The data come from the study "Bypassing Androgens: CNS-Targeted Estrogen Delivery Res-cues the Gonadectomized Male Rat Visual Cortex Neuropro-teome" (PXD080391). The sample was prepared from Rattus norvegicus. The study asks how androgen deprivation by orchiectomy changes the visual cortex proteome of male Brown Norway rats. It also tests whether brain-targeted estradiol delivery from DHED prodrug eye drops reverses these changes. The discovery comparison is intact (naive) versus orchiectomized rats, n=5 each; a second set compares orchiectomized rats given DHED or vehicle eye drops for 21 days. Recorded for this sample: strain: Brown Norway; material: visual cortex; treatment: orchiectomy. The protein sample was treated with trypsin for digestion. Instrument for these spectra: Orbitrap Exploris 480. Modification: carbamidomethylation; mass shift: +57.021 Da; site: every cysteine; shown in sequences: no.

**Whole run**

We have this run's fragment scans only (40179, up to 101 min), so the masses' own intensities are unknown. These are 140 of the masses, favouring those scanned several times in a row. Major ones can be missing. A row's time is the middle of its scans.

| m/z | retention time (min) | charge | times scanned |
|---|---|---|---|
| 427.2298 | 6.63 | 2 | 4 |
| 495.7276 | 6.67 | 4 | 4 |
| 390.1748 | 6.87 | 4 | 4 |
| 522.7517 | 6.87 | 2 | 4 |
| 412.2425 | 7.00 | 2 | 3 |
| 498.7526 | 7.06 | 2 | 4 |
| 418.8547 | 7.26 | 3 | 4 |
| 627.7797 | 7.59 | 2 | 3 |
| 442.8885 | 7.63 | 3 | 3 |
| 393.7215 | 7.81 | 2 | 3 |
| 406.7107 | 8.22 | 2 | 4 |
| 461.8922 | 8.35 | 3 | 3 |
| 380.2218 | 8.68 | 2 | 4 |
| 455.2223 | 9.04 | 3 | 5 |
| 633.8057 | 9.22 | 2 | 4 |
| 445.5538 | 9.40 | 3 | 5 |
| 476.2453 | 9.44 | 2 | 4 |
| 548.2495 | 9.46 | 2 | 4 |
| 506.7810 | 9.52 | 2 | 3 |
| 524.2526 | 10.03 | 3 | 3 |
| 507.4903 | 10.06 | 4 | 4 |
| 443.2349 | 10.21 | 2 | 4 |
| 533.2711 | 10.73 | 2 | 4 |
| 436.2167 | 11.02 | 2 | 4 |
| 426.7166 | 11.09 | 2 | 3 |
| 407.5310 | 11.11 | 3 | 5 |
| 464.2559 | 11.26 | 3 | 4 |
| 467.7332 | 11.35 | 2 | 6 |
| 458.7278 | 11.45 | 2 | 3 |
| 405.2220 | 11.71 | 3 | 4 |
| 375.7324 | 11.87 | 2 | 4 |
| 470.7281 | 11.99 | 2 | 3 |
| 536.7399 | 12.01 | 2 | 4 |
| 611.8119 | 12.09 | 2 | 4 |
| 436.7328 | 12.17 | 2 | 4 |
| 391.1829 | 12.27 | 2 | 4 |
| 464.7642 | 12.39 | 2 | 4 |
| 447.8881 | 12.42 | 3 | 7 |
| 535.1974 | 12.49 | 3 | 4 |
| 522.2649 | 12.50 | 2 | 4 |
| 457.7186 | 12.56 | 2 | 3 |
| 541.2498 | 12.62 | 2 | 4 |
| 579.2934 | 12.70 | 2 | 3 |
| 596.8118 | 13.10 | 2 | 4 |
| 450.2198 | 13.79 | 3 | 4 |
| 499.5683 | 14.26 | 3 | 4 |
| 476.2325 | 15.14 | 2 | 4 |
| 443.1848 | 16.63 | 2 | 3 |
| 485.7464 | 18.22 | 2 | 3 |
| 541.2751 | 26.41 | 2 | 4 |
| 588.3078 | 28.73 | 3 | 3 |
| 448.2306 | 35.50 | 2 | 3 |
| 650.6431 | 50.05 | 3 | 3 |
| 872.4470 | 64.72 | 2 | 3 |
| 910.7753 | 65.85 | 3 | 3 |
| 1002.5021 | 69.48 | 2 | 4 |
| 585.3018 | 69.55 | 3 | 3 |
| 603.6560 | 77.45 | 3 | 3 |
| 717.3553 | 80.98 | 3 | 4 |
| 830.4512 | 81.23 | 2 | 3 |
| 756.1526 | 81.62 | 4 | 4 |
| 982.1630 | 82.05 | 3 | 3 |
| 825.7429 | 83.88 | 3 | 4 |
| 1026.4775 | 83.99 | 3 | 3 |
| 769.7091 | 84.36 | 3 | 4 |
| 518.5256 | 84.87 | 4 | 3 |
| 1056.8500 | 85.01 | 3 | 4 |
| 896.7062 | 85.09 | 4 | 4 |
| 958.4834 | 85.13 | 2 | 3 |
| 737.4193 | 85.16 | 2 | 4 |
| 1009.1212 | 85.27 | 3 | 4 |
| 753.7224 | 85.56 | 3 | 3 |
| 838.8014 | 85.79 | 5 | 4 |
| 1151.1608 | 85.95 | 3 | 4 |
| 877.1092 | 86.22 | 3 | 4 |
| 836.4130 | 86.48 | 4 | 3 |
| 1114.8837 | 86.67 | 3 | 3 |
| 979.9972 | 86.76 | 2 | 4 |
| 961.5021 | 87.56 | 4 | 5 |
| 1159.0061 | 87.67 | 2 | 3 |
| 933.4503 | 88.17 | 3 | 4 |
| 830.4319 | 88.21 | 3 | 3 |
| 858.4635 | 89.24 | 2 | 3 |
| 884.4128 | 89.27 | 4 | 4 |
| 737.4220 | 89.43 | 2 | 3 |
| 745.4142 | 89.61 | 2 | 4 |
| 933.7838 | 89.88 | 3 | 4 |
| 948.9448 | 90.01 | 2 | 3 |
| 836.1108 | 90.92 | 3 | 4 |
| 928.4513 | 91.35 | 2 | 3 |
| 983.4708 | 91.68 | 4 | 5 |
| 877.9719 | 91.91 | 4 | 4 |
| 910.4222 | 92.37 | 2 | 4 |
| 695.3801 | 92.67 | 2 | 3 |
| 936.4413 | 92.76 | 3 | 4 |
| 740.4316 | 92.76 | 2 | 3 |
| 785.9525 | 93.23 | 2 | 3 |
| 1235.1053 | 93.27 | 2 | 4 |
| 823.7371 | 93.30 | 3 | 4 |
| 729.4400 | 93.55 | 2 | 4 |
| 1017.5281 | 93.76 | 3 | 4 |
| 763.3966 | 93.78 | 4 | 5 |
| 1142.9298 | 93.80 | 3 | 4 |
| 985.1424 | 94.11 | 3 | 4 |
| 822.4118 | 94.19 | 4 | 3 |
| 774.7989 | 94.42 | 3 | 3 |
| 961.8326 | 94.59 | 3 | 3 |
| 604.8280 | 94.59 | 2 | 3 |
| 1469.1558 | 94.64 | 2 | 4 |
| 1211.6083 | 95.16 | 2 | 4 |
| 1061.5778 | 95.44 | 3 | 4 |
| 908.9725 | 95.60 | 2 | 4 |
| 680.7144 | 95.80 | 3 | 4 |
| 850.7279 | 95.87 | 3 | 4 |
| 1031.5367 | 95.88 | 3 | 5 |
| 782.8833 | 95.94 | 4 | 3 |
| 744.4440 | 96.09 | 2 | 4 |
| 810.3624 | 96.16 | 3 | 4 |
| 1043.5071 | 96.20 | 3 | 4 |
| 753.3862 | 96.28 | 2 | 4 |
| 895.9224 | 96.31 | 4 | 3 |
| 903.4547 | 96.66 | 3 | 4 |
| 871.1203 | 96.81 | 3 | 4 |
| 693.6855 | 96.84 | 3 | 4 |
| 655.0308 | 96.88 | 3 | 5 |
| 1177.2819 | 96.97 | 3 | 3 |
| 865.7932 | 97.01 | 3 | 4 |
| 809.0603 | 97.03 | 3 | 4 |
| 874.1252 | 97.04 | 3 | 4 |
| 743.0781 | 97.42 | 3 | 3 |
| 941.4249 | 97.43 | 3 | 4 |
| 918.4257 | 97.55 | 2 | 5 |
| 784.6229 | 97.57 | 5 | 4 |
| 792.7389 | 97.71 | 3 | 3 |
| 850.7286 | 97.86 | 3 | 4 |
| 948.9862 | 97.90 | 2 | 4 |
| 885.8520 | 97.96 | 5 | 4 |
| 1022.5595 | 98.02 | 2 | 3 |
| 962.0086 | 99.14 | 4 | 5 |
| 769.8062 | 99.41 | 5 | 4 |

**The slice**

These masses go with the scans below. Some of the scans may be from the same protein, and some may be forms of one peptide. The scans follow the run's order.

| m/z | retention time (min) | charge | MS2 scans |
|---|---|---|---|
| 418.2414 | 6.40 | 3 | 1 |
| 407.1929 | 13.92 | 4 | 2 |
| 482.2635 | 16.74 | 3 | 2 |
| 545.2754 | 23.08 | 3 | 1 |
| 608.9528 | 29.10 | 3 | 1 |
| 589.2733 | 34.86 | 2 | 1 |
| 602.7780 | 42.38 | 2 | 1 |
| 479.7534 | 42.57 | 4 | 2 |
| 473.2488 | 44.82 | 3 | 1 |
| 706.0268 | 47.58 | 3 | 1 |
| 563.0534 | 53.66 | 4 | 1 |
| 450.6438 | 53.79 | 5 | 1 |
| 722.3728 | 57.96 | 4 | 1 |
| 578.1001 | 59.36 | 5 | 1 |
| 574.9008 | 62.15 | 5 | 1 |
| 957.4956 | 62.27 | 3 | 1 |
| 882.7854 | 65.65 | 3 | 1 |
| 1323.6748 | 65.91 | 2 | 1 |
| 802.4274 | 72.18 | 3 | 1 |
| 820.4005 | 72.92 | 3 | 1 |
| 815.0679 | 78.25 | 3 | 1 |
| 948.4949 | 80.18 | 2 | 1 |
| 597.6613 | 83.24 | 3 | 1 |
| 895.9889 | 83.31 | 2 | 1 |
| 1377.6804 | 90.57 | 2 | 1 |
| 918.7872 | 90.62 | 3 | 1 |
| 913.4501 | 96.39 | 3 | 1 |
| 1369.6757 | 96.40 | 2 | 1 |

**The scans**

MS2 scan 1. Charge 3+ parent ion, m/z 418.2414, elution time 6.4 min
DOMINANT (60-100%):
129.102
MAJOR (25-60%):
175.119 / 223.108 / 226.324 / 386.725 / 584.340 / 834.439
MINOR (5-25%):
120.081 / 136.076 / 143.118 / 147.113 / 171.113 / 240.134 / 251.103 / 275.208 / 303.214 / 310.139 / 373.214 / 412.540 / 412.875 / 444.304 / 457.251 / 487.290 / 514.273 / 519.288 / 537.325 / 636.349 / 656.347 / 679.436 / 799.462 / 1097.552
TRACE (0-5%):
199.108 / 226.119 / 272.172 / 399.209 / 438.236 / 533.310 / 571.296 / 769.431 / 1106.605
Top hit: KQNLLHSEKR
Confidence in the match: near certain
Alternative assignments: none in contention
Annotated peaks: 175.119 = y1+, 656.347 = y5+, 519.288 = y4+, 303.214 = y2+, 120.081 = b2-H2O++, 240.134 = b2-NH3+, 769.431 = y6+, 1106.605 = y9-H2O+

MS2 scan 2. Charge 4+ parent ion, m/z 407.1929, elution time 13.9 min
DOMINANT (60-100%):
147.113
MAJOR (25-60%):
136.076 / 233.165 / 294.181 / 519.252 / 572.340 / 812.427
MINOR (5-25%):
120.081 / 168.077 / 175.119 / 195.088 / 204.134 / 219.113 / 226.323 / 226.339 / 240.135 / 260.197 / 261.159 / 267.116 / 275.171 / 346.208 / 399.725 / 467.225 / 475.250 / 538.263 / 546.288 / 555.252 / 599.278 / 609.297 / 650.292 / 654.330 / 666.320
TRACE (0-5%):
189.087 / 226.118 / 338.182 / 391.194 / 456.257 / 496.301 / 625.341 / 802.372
Top hit: DTNHGPQNHEAHLR
Confidence in the match: toss-up
Alternative assignments: none in contention
Annotated peaks: 175.119 = y1+, 496.301 = y4+, 625.341 = y5+, 189.087 = a2+

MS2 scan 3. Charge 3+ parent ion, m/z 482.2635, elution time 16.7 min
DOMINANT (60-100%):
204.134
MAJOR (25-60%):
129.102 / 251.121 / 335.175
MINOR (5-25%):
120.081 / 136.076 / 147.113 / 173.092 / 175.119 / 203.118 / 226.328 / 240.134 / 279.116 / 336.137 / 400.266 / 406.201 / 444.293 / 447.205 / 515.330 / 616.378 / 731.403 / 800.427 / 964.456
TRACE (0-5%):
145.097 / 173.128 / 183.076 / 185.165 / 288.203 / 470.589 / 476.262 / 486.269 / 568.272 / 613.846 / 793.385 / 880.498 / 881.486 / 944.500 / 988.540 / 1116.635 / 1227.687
Top hit: EAQKEKDTAGVIR
Confidence in the match: near certain
Alternative assignments: none in contention
Annotated peaks: 444.293 = y4+, 515.330 = y5+, 175.119 = y1+, 616.378 = y6+, 173.092 = a2+, 731.403 = y7+, 406.201 = b7-H2O++, 183.076 = b2-H2O+, 1116.635 = y10+, 476.262 = p-H2O+++, 288.203 = y2+, 568.272 = b5-H2O+, 988.540 = y9+, 613.846 = y11-H2O++

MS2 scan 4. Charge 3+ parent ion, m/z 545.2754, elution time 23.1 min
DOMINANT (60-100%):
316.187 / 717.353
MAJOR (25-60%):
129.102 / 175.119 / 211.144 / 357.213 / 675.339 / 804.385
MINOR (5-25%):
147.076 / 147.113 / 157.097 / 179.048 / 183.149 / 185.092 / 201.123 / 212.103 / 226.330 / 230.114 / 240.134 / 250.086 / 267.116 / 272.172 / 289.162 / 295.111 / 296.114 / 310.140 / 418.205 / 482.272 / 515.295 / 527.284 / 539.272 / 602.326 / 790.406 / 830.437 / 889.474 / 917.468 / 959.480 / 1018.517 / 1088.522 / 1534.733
Top hit: RLGSTSDIEEKENR
Confidence in the match: likely
Alternative assignments: RLSGTSDIEEKENR (long shot)
Different peptides fit this precursor.
Annotated peaks (first sequence): 717.353 = b7+, 804.385 = y6+, 675.339 = y5+, 175.119 = y1+, 418.205 = y3+, 917.468 = y7+, 289.162 = y2+, 830.437 = b8+, 959.480 = b9+, 515.295 = b5+, 602.326 = b6+, 1088.522 = b10+, 539.272 = p-H2O+++

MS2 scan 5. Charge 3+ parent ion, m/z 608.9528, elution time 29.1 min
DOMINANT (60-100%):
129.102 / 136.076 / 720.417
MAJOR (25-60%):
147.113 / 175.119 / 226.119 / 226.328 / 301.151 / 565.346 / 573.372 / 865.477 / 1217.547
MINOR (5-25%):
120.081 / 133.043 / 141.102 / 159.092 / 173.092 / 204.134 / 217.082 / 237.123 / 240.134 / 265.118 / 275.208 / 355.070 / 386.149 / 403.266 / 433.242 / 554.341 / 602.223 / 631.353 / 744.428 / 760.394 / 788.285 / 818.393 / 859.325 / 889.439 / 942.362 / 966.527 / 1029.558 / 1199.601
Top hit: CPQSEEGATYEGIQKK
Confidence in the match: near certain
Alternative assignments: none in contention
Annotated peaks: 129.102 = y1-H2O+, 136.076 = imm(Y), 573.372 = y5+, 147.113 = y1+, 865.477 = y7+, 966.527 = y8+, 788.285 = b7+, 133.043 = a1+, 942.362 = b9-H2O+, 275.208 = y2+, 859.325 = b8+, 602.223 = b5+, 433.242 = y7++, 386.149 = b3+, 403.266 = y3+

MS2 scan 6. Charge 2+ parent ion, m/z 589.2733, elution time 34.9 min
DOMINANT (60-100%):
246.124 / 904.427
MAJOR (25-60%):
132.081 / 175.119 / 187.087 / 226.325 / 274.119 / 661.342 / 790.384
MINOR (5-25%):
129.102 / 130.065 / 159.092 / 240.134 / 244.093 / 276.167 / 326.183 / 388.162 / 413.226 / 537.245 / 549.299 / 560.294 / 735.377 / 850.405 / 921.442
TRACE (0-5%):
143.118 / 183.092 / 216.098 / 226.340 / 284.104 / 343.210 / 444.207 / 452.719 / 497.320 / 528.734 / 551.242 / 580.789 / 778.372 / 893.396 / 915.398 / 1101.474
Top hit: SWNETFHTR
Confidence in the match: near certain
Alternative assignments: none in contention
Annotated peaks: 904.427 = y7+, 246.124 = a2+, 274.119 = b2+, 661.342 = y5+, 790.384 = y6+, 175.119 = y1+, 560.294 = y4+, 276.167 = y2+, 159.092 = imm(W), 413.226 = y3+, 537.245 = y8-NH3++, 244.093 = NE internal, 388.162 = b3+, 452.719 = y7++, 216.098 = NE-CO internal, 444.207 = y7-NH3++
Probable co-eluting peptide: EKADWSSLSR [z=2] - 549.299 = y5+, 735.377 = y6+, 850.405 = y7+, 921.442 = y8+

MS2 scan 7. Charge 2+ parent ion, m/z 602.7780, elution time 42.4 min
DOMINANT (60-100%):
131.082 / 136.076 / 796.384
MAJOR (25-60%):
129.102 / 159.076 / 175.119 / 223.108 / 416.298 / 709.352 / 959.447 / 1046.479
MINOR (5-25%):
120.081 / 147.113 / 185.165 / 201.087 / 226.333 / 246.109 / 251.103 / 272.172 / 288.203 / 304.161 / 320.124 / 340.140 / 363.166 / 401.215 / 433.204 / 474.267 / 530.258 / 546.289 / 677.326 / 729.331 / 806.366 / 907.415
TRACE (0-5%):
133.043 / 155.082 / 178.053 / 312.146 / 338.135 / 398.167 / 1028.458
Top hit: SASYSYLEER
Confidence in the match: near certain
Alternative assignments: none in contention
Annotated peaks: 796.384 = y6+, 131.082 = a2+, 136.076 = imm(Y), 159.076 = b2+, 1046.479 = y8+, 223.108 = SY-CO internal, 175.119 = y1+, 709.352 = y5+, 959.447 = y7+, 546.289 = y4+, 304.161 = y2+, 246.109 = b3+, 251.103 = SY internal, 433.204 = y3+, 320.124 = SYS-H2O internal, 338.135 = SYS internal
Probable co-eluting peptide: VSHQGYGPATEFEEPR [z=3] - 272.172 = y2+, 401.215 = y3+, 530.258 = y4+, 677.326 = y5+, 729.331 = b7+, 806.366 = y6+, 907.415 = y7+

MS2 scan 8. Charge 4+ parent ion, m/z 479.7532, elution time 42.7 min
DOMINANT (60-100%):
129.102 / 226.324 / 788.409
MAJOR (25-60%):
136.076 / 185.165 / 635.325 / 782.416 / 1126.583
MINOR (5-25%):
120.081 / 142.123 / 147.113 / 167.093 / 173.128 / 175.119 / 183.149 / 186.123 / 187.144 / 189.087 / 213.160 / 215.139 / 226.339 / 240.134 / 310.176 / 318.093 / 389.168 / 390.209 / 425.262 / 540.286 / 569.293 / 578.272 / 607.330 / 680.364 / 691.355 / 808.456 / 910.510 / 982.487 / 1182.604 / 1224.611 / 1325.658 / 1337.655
Top hit: VNVHGGAVSLGHPIGMSGAR
Confidence in the match: very likely
Alternative assignments: none in contention
Annotated peaks: 788.409 = y8+, 635.325 = b7+, 578.272 = y6+, 175.119 = y1+, 1182.604 = y12+, 691.355 = y7+, 607.330 = a7+, 390.209 = y4+, 186.123 = a2+, 982.487 = y10+
Probable co-eluting peptide: VLVSEKLEDLHR [z=3] - 213.160 = b2+, 425.262 = y3+, 540.286 = y4+, 782.416 = y6+, 910.510 = y7+, 1126.583 = y9+

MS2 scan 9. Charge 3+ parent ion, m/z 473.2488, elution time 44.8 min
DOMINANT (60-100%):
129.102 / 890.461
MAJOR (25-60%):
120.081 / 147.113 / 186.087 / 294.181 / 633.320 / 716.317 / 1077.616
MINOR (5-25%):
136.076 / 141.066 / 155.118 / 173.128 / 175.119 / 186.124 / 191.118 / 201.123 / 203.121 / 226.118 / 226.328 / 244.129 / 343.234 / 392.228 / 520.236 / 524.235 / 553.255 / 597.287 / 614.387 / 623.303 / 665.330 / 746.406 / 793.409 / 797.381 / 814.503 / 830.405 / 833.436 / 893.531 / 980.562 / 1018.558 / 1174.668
Top hit: ANVDKPGLVDDFK
Confidence in the match: near certain
Alternative assignments: none in contention
Annotated peaks: 129.102 = y1-H2O+, 890.461 = y8+, 120.081 = imm(F), 294.181 = y2+, 186.087 = b2+, 147.113 = y1+, 524.235 = y4+, 623.303 = y5+, 597.287 = PGLVDD internal, 665.330 = b7-NH3+, 793.409 = y7+, 1018.558 = y9+
Probable co-eluting peptide: AGLPPSPALPRPSR [z=3] - 175.119 = y1+, 893.531 = y8+, 980.562 = y9+, 1077.616 = y10+, 1174.668 = y11+

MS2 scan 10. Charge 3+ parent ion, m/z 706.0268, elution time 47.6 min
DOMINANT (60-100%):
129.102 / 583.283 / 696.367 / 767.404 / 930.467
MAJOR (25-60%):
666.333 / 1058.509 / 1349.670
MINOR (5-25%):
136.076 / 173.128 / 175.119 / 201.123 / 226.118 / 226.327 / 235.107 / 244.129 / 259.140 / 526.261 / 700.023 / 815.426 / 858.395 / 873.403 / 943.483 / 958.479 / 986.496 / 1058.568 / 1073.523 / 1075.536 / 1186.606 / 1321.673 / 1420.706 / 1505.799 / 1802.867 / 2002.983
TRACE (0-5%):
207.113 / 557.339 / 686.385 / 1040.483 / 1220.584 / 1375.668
Top hit: LSISREEQDKYAIGSYTR
Confidence in the match: near certain
Alternative assignments: none in contention
Annotated peaks: 767.404 = y7+, 583.283 = y5+, 930.467 = y8+, 696.367 = y6+, 1058.509 = b9+, 1349.670 = b11+, 666.333 = b11-H2O++, 136.076 = imm(Y), 1186.606 = b10+, 943.483 = b8+, 1420.706 = b12+, 173.128 = a2+, 815.426 = b7+, 2002.983 = y17+, 201.123 = b2+, 1321.673 = a11+, 175.119 = y1+, 526.261 = y4+, 958.479 = y16++, 244.129 = DK internal, 1802.867 = y15+, 235.107 = YA internal, 700.023 = p-H2O+++, 1058.568 = y9+, 259.140 = y2-NH3+, 686.385 = b6+, 207.113 = YA-CO internal, 557.339 = b5+

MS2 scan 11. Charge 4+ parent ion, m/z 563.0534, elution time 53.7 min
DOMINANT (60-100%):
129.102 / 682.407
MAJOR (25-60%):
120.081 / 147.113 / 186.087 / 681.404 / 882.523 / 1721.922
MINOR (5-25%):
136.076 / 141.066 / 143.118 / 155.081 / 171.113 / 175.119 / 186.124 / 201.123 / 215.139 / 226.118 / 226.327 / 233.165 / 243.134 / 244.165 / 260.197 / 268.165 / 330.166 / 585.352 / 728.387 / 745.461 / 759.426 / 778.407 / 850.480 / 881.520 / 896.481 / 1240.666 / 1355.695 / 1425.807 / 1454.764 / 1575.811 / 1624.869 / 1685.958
Compared with scan 9, this peptide measures about 831.46 Da heavier. Shared peaks include that scan's b2+ and y1+. Moved by the same mass: scan 9's y4+ to 1355.695 (y11+ here), y5+ to 1454.764 (y12+ here), y7+ to 1624.869 (y14+ here), y8+ to 1721.922 (y15+ here).
Top hit: ANVDKPGLVDDFKNKYNALK
Confidence in the match: very likely
Alternative assignments: none in contention
Annotated peaks: 129.102 = y1-H2O+, 1721.922 = y15+, 120.081 = imm(F), 147.113 = y1+, 186.087 = b2+, 850.480 = y7+, 136.076 = imm(Y), 1355.695 = y11+, 1454.764 = y12+, 1624.869 = y14+, 260.197 = y2+, 778.407 = b8-NH3+, 268.165 = PGL internal, 1240.666 = y10+

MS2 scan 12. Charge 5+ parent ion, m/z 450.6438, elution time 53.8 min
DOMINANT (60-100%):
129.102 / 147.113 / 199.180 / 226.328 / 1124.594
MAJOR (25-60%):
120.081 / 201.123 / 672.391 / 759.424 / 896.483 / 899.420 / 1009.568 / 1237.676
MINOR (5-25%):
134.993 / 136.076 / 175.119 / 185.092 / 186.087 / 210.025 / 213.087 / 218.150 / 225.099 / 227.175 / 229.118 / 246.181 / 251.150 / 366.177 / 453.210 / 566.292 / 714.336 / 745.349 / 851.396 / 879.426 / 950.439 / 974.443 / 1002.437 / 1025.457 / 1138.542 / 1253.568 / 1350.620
Top hit: ANVDKPGLVDDFKNKYNALK
Confidence in the match: toss-up
Alternative assignments: none in contention
Annotated peaks: 129.102 = y1-H2O+, 147.113 = y1+, 120.081 = imm(F), 136.076 = imm(Y), 186.087 = b2+

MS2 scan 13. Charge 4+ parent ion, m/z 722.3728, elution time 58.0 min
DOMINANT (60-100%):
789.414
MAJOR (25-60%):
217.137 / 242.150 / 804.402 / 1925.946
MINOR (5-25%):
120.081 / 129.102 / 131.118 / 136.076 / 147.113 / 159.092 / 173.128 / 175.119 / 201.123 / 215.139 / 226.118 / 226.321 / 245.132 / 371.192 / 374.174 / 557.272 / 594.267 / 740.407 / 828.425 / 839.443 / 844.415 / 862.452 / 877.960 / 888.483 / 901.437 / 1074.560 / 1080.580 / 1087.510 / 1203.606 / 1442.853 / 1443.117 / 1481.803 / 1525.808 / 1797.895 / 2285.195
Top hit: MLEIDPQKVNVHGGAVSLGHPIGM(+15.99)SGAR
Confidence in the match: very likely
Alternative assignments: none in contention
Annotated peaks: 217.137 = a2+, 804.402 = y8+, 245.132 = b2+, 740.407 = y8-CH4SO+, 371.192 = y11+++, 374.174 = b3+, 2285.195 = y23+, 175.119 = y1+, 594.267 = y6+
Probable co-eluting peptide: LQQASRPAIDWGPSLEENR [z=3] - 242.150 = b2+, 844.415 = y7+, 901.437 = y8+, 1080.580 = b10+, 1087.510 = y9+, 1797.895 = y16+, 1925.946 = y17+

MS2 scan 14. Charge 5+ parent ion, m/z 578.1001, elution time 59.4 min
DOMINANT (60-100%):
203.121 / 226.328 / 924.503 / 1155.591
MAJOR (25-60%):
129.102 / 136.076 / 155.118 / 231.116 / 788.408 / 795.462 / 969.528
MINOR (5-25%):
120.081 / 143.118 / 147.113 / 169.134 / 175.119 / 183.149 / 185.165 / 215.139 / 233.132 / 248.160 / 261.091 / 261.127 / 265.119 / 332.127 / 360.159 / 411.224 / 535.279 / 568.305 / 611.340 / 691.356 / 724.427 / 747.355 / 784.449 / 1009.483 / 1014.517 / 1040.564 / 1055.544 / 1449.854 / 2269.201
Compared with scan 8, the neutral mass is about 970.48 Da heavier. Recurring here: scan 8's y1+, y7+ and y8+.
Top hit: M(+15.99)LEIDPQKVNVHGGAVSLGHPIGMSGAR
Confidence in the match: very likely
Alternative assignments: none in contention
Annotated peaks: 788.408 = y8+, 568.305 = y18+++, 2269.201 = y23+, 233.132 = a2+, 261.127 = b2+, 691.356 = y7+, 175.119 = y1+, 535.279 = y17+++

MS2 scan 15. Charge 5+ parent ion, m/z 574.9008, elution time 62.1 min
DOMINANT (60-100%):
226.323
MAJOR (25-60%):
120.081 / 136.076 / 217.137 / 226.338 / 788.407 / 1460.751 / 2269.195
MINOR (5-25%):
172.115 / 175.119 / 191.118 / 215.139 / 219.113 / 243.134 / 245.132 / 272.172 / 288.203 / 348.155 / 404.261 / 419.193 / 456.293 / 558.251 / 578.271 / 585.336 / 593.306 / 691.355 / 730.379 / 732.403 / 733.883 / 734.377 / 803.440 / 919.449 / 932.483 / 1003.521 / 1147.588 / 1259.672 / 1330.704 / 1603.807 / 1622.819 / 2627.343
Against scan 13, this peptide measures about 15.99 Da lighter. Shared peaks include scan 13's b2+ and y1+. Shifted by that mass: scan 13's y6+ to 578.271, y8+ to 788.407, y23+ to 2269.195.
Top hit: MLEIDPQKVNVHGGAVSLGHPIGMSGAR
Confidence in the match: very likely
Alternative assignments: none in contention
Annotated peaks: 788.407 = y8+, 217.137 = a2+, 2269.195 = y23+, 578.271 = y6+, 691.355 = y7+, 175.119 = y1+, 1603.807 = y17+, 245.132 = b2+, 733.883 = y16++

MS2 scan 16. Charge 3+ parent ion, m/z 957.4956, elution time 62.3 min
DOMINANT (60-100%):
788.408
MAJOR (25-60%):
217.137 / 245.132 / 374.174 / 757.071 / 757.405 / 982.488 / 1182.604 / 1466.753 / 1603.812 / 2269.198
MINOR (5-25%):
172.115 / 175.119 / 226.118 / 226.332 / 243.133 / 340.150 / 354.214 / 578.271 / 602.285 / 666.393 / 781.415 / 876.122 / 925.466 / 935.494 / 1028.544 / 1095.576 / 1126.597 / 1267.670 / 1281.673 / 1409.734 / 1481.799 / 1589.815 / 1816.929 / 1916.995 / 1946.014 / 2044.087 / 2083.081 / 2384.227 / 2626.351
Same neutral mass as scan 15, in a different charge state and at about the same time. Shared peaks include scan 15's b2+, y1+, y6+, y8+, y17+ and y23+.
Top hit: MLEIDPQKVNVHGGAVSLGHPIGMSGAR
Confidence in the match: near certain
Alternative assignments: none in contention
Annotated peaks: 788.408 = y8+, 217.137 = a2+, 374.174 = b3+, 2269.198 = y23+, 245.132 = b2+, 1466.753 = y16+, 982.488 = y10+, 1603.812 = y17+, 1182.604 = y12+, 925.466 = y9+, 2384.227 = y24+, 1589.815 = b15+, 578.271 = y6+, 226.118 = PQ internal, 602.285 = b5+, 1281.673 = y13+, 175.119 = y1+, 2044.087 = y21+, 354.214 = PQK internal, 243.133 = LE internal, 666.393 = PQKVNV internal, 1816.929 = y19+, 1095.576 = y11+, 1126.597 = y23-NH3++, 1409.734 = y15+, 1267.670 = b11+, 2626.351 = y26+, 1946.014 = b19+, 876.122 = y26+++, 2083.081 = b20+

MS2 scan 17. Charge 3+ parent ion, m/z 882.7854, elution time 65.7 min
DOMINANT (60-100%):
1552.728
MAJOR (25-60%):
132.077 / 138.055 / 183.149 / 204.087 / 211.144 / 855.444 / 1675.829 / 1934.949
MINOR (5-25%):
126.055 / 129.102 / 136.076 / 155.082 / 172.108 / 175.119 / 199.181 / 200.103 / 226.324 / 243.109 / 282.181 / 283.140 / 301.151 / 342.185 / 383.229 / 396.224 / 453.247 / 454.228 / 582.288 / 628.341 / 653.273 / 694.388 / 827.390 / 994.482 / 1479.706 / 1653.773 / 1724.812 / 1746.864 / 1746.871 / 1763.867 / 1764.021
Top hit: QATLGAGLPIATPCTTVNKVCASGMK
Confidence in the match: very likely
Alternative assignments: none in contention
Annotated peaks: 1552.728 = y14+, 1934.949 = y18+, 183.149 = LP-CO internal, 211.144 = LP internal, 129.102 = y1-H2O+, 200.103 = b2+, 282.181 = PIA internal, 1724.812 = y16+, 383.229 = PIAT internal, 283.140 = b3-H2O+, 694.388 = b8-H2O+, 301.151 = b3+, 994.482 = y9+, 454.228 = b5-NH3+, 827.390 = y15++, 396.224 = b4-H2O+, 653.273 = y6+, 172.108 = a2+, 1653.773 = y15+, 453.247 = b5-H2O+, 582.288 = b7-NH3+

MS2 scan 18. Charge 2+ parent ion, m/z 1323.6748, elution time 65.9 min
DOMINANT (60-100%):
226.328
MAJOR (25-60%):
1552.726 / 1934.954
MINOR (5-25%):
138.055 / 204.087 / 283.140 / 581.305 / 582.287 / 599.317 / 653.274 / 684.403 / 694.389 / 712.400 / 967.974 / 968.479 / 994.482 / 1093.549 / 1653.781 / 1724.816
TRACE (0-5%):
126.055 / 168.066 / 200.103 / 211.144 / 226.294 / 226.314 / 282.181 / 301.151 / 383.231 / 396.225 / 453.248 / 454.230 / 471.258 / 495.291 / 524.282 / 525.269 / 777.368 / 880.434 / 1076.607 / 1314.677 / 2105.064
Same neutral mass as scan 17, in a different charge state and at about the same time. Recurring here: scan 17's b2+, b3+, y6+, y9+, y14+, y15+, y16+ and y18+.
Top hit: QATLGAGLPIATPCTTVNKVCASGMK
Confidence in the match: near certain
Alternative assignments: none in contention
Annotated peaks: 1934.954 = y18+, 1552.726 = y14+, 582.287 = b7-NH3+, 694.389 = b8-H2O+, 1724.816 = y16+, 653.274 = y6+, 581.305 = b7-H2O+, 1653.781 = y15+, 712.400 = b8+, 994.482 = y9+, 684.403 = a8+, 967.974 = y18++, 599.317 = b7+, 1093.549 = y10+, 283.140 = b3-H2O+, 454.230 = b5-NH3+, 396.225 = b4-H2O+, 525.269 = b6-NH3+, 282.181 = PIA internal, 200.103 = b2+, 1314.677 = p-H2O++, 880.434 = y8+, 301.151 = b3+, 2105.064 = y20+, 383.231 = PIAT internal, 211.144 = LP internal, 1076.607 = b12-H2O+, 453.248 = b5-H2O+, 524.282 = b6-H2O+, 471.258 = b5+

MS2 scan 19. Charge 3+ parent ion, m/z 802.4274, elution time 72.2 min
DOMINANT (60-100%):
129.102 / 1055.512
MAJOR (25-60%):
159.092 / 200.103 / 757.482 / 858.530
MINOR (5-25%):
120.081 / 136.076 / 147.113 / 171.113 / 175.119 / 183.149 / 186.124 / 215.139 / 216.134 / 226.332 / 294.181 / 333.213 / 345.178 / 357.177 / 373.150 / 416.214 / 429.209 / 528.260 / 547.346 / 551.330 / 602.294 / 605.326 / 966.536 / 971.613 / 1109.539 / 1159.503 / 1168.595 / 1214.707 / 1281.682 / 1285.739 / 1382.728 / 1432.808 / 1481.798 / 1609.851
Top hit: SKEAWDAGKFANEITPITISVK
Confidence in the match: near certain
Alternative assignments: none in contention
Annotated peaks: 129.102 = y1-H2O+, 757.482 = y7+, 159.092 = imm(W), 858.530 = y8+, 216.134 = b2+, 120.081 = imm(F), 147.113 = y1+, 333.213 = y3+, 971.613 = y9+, 345.178 = b3+, 1432.808 = y13+, 1285.739 = y12+, 357.177 = NEI internal, 547.346 = y5+, 1214.707 = y11+, 215.139 = y4-NH3++, 373.150 = AWD internal, 416.214 = b4+, 602.294 = b5+
Probable co-eluting peptide: AQWGENLQVTLIPTHDTEVTR [z=3] - 175.119 = y1+, 200.103 = b2+, 605.326 = y5+, 1055.512 = y9+, 1168.595 = y10+, 1281.682 = y11+, 1382.728 = y12+, 1481.798 = y13+, 1609.851 = y14+

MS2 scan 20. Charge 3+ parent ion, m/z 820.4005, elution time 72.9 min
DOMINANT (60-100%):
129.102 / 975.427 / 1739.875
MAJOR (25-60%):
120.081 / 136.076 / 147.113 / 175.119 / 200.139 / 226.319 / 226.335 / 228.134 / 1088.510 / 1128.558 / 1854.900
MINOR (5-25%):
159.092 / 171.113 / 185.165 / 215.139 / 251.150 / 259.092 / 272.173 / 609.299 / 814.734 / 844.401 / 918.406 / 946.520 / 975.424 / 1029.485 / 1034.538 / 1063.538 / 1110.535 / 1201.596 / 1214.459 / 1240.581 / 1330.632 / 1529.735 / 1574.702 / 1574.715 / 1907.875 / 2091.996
Top hit: QVLGQM(+15.99)VIDEELLGDGHSYSPR
Confidence in the match: near certain
Alternative assignments: none in contention
Annotated peaks: 975.427 = y9+, 200.139 = a2+, 228.134 = b2+, 1088.510 = y10+, 136.076 = imm(Y), 175.119 = y1+, 609.299 = y5+, 259.092 = EE internal, 1201.596 = y11+, 272.173 = y2+, 1574.702 = y14+, 844.401 = y15++, 918.406 = y8+, 1330.632 = y12+, 171.113 = LG internal, 1240.581 = b11-H2O+

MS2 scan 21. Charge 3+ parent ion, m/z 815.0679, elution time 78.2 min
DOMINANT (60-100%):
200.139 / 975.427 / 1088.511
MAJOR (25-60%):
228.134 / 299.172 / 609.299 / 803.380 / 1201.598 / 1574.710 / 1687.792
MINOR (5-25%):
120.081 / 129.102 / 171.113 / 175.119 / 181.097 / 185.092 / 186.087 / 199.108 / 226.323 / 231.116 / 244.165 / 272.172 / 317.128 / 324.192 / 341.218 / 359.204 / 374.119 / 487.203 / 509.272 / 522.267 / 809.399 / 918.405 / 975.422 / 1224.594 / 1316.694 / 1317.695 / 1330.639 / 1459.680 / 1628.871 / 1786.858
Against scan 20, this peptide measures about 16.00 Da lighter. Recurring here: that scan's y2+, y5+, y8+, y9+, y10+, y11+, y12+ and y14+.
Top hit: QVLGQMVIDEELLGDGHSYSPR
Confidence in the match: near certain
Alternative assignments: none in contention
Annotated peaks: 975.427 = y9+, 200.139 = a2+, 1088.511 = y10+, 803.380 = y7+, 1574.710 = y14+, 228.134 = b2+, 1687.792 = y15+, 299.172 = LGQ internal, 609.299 = y5+, 1201.598 = y11+, 1330.639 = y12+, 1459.680 = y13+, 186.087 = GQ internal, 324.192 = b3-NH3+, 487.203 = IDEE internal, 918.405 = y8+, 359.204 = y3+, 272.172 = y2+, 317.128 = GQM internal, 374.119 = DEE internal, 1786.858 = y16+, 509.272 = b5-NH3+, 1224.594 = b11-H2O+, 175.119 = y1+, 231.116 = MV internal, 809.399 = p-NH3+++, 522.267 = y4+, 171.113 = LG internal, 185.092 = SP internal, 341.218 = b3+

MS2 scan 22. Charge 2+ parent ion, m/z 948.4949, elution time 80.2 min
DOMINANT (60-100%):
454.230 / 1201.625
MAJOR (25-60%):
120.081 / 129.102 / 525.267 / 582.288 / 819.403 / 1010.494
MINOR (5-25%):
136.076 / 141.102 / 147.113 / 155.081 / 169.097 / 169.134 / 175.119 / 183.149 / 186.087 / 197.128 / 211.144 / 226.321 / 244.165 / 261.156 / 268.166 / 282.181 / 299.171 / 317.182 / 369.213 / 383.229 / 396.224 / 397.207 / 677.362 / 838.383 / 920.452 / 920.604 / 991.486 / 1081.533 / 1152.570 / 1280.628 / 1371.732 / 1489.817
Top hit: (-17.03)-QATLGAGLPIATPCTTVNK
Confidence in the match: near certain
Alternative assignments: none in contention
Annotated peaks: 1201.625 = y11+, 454.230 = b5+, 582.288 = b7+, 819.403 = y7+, 525.267 = b6+, 129.102 = y1-H2O+, 397.207 = b4+, 991.486 = y9+, 920.452 = y8+, 369.213 = a4+, 183.149 = LP-CO internal, 268.166 = GLP internal, 147.113 = y1+, 211.144 = LP internal, 1371.732 = y13+, 299.171 = LGAG internal, 677.362 = b8-H2O+, 383.229 = PIAT internal, 282.181 = PIA internal, 261.156 = y2+, 155.081 = a2+, 186.087 = GAG internal
Probable co-eluting peptide: ISFPAVQAAPSFSNSFPK [z=2] - 244.165 = y2+, 1010.494 = y9+, 1081.533 = y10+, 1152.570 = y11+, 1280.628 = y12+

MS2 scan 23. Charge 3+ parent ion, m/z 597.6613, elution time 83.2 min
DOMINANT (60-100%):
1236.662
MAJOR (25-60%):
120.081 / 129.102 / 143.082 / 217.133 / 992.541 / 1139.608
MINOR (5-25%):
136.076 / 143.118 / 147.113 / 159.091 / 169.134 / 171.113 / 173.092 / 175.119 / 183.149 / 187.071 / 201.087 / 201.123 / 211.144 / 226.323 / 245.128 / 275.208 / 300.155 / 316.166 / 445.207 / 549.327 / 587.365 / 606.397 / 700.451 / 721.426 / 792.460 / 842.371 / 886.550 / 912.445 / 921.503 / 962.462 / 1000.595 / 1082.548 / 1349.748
Top hit: AAEGLLPFAEADAFLKK
Confidence in the match: near certain
Alternative assignments: none in contention
Annotated peaks: 1236.662 = y11+, 143.082 = b2+, 120.081 = imm(F), 129.102 = y1-H2O+, 992.541 = y9+, 217.133 = PF-CO internal, 1139.608 = y10+, 300.155 = EGL internal, 187.071 = EG internal, 245.128 = PF internal, 183.149 = LP-CO internal, 147.113 = y1+, 921.503 = y8+, 143.118 = GL-CO internal, 171.113 = GL internal, 211.144 = LP internal, 792.460 = y7+, 173.092 = AE-CO internal, 316.166 = PFA internal, 606.397 = y5+, 721.426 = y6+, 275.208 = y2+, 201.087 = AE internal, 1349.748 = y12+, 445.207 = PFAE internal

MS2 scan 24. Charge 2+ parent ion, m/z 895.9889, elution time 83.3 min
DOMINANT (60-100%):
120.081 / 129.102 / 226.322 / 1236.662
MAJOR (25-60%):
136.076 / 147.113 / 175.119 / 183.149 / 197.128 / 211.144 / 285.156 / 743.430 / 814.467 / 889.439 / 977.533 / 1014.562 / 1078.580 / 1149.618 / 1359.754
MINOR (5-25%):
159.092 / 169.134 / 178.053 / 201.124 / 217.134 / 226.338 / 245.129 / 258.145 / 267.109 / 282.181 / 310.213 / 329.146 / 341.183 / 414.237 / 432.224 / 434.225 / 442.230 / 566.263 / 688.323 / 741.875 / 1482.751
Top hit: AAEGLLPFAEADAFLKK
Confidence in the match: likely
Alternative assignments: none in contention
Annotated peaks: 129.102 = y1-H2O+, 1236.662 = y11+, 120.081 = imm(F), 147.113 = y1+, 442.230 = b5+, 414.237 = a5+, 329.146 = b4+

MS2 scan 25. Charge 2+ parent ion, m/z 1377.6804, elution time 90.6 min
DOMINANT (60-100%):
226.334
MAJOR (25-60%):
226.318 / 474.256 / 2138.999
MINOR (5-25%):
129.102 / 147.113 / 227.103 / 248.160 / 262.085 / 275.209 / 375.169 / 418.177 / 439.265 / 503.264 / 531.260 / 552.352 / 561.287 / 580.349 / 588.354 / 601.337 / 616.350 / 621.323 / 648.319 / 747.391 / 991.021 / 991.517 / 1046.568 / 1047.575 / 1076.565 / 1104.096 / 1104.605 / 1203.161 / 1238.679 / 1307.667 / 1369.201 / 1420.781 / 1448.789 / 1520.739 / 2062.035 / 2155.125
Top hit: IKNM(+15.99)IPFDQMTIDDLNEVFPETK
Confidence in the match: very likely
Alternative assignments: none in contention
Annotated peaks: 474.256 = y4+, 2138.999 = y18+, 621.323 = y5+, 129.102 = y1-H2O+, 248.160 = y2+, 588.354 = a5+, 616.350 = b5+, 503.264 = b4+, 552.352 = b5-CH4SO+, 1520.739 = y13+, 375.169 = NM(+15.99)I internal, 439.265 = b4-CH4SO+, 1076.565 = y9+, 147.113 = y1+

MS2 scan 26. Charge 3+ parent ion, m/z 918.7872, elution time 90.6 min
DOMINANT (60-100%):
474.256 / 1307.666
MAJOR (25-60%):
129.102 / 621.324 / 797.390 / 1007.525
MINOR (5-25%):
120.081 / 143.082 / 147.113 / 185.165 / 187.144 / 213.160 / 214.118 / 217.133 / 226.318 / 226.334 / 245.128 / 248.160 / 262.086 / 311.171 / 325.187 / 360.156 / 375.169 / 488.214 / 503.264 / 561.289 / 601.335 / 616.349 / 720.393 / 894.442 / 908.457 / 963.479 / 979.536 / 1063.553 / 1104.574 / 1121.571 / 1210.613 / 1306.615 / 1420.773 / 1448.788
The same neutral mass as scan 25, at another charge and at about the same time. The peaks in common include that scan's b4+, b5+, y1+, y2+, y4+ and y5+.
Top hit: IKNM(+15.99)IPFDQMTIDDLNEVFPETK
Confidence in the match: very likely
Alternative assignments: none in contention
Annotated peaks: 474.256 = y4+, 129.102 = y1-H2O+, 621.324 = y5+, 248.160 = y2+, 1306.615 = y11+, 616.349 = b5+, 147.113 = y1+, 120.081 = imm(F), 963.479 = y8+, 503.264 = b4+, 488.214 = PFDQ internal, 720.393 = y6+, 360.156 = PFD internal, 375.169 = NM(+15.99)I internal

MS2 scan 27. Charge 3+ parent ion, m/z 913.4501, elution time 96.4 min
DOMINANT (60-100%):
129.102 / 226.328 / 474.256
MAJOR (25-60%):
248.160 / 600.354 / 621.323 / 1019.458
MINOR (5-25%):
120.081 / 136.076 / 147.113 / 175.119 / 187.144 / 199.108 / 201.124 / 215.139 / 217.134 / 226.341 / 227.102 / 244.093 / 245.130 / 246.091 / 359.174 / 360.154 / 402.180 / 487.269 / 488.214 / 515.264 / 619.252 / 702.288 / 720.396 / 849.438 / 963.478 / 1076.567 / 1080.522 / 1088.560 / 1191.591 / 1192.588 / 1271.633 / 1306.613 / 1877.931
Relative to scan 26, the neutral mass is about 16.01 Da lighter. Recurring here: that scan's y1+, y2+, y4+, y5+, y6+, y8+ and y11+.
Top hit: IKNMIPFDQMTIDDLNEVFPETK
Confidence in the match: near certain
Alternative assignments: none in contention
Annotated peaks: 474.256 = y4+, 129.102 = y1-H2O+, 621.323 = y5+, 600.354 = b5+, 248.160 = y2+, 487.269 = b4+, 963.478 = y8+, 360.154 = PFD internal, 120.081 = imm(F), 359.174 = NMI internal, 488.214 = PFDQ internal, 1306.613 = y11+, 147.113 = y1+, 849.438 = y7+, 619.252 = PFDQM internal, 1076.567 = y9+, 720.396 = y6+, 1192.588 = y10+ 13C, 1191.591 = y10+

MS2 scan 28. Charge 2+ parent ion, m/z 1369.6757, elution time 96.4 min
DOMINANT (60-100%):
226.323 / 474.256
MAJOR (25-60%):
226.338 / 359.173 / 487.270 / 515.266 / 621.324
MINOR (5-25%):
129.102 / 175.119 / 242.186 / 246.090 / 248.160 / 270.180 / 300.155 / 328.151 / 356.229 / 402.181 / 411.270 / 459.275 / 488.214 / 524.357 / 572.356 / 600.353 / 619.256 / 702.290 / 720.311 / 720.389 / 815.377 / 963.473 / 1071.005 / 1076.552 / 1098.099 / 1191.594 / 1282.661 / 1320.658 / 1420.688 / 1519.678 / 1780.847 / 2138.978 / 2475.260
The same neutral mass as scan 27, in a different charge state and at about the same time. The peaks in common include scan 27's b5+, y2+, y4+, y5+, y6+, y8+, y9+ and y10+.
Top hit: IKNMIPFDQMTIDDLNEVFPETK
Confidence in the match: near certain
Alternative assignments: none in contention
Annotated peaks: 474.256 = y4+, 487.270 = b4+, 359.173 = NMI internal, 621.324 = y5+, 600.353 = b5+, 129.102 = y1-H2O+, 2138.978 = y18+, 248.160 = y2+, 1191.594 = y10+, 356.229 = b3+, 572.356 = a5+, 963.473 = y8+, 328.151 = PET internal, 619.256 = PFDQM internal, 242.186 = b2+, 488.214 = PFDQ internal, 720.389 = y6+, 459.275 = a4+, 1076.552 = y9+

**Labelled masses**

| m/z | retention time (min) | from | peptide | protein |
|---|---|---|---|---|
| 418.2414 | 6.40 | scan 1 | KQNLLHSEKR | Ppp1r12a |
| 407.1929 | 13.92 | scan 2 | DTNHGPQNHEAHLR (uncertain) | Aldh1l1, if the peptide is right |
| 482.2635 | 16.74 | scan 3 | EAQKEKDTAGVIR | Ppp1r12a |
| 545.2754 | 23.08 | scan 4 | RLGSTSDIEEKENR (uncertain) | Ppp1r12a, if the peptide is right |
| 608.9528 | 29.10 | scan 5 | CPQSEEGATYEGIQKK | Aldh1l1 |
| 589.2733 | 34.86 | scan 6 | SWNETFHTR | Atp5pd |
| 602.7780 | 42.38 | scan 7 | SASYSYLEER | Ppp1r12a |
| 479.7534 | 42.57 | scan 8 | VNVHGGAVSLGHPIGMSGAR | Acat1 |
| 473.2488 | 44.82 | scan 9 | ANVDKPGLVDDFK | Atp5pd |
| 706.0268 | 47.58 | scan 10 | LSISREEQDKYAIGSYTR | Acat1 |
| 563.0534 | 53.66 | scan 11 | ANVDKPGLVDDFKNKYNALK | Atp5pd |
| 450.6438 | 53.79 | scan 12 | ANVDKPGLVDDFKNKYNALK (uncertain) | Atp5pd, if the peptide is right |
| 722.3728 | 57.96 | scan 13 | MLEIDPQKVNVHGGAVSLGHPIGM(+15.99)SGAR | Acat1 |
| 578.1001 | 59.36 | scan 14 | M(+15.99)LEIDPQKVNVHGGAVSLGHPIGMSGAR | Acat1 |
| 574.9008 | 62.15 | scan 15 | MLEIDPQKVNVHGGAVSLGHPIGMSGAR | Acat1 |
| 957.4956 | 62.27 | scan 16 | MLEIDPQKVNVHGGAVSLGHPIGMSGAR | Acat1 |
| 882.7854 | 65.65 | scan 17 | QATLGAGLPIATPCTTVNKVCASGMK | Acat1 |
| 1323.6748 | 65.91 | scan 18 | QATLGAGLPIATPCTTVNKVCASGMK | Acat1 |
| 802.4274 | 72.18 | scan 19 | SKEAWDAGKFANEITPITISVK | Acat1 |
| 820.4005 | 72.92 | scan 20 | QVLGQM(+15.99)VIDEELLGDGHSYSPR | a variant or close relative of Psmb4 |
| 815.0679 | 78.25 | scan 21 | QVLGQMVIDEELLGDGHSYSPR | a variant or close relative of Psmb4 |
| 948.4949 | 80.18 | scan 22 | (-17.03)-QATLGAGLPIATPCTTVNK | Acat1 |
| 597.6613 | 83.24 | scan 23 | AAEGLLPFAEADAFLKK | Map7d1 |
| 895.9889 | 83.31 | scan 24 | AAEGLLPFAEADAFLKK (uncertain) | Map7d1, if the peptide is right |
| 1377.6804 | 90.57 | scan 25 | IKNM(+15.99)IPFDQMTIDDLNEVFPETK | Atp5pd |
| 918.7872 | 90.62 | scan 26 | IKNM(+15.99)IPFDQMTIDDLNEVFPETK | Atp5pd |
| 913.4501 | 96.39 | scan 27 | IKNMIPFDQMTIDDLNEVFPETK | Atp5pd |
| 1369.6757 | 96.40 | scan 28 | IKNMIPFDQMTIDDLNEVFPETK | Atp5pd |

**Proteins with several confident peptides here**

- Scans 1, 3 and 7: 3 peptides of Protein phosphatase 1 regulatory subunit 12A (Ppp1r12a, Q10728). These scans cover residues 286-295, 457-469 and 910-919 of its 1032 residues. Scan 4 may belong here too.
- Scans 6, 9, 11, 25, 26, 27 and 28: 4 peptides of ATP synthase peripheral stalk subunit d, mitochondrial (Atp5pd, P31399). These scans cover residues 33-41, 59-78 and 122-144 of its 161 residues. Scan 12 may belong here too.
- Scans 8, 10, 13, 14, 15, 16, 17, 18, 19 and 22: 6 peptides of Acetyl-CoA acetyltransferase, mitochondrial (Acat1, P17764). These scans cover residues 103-128, 201-240 and 363-390 of its 424 residues.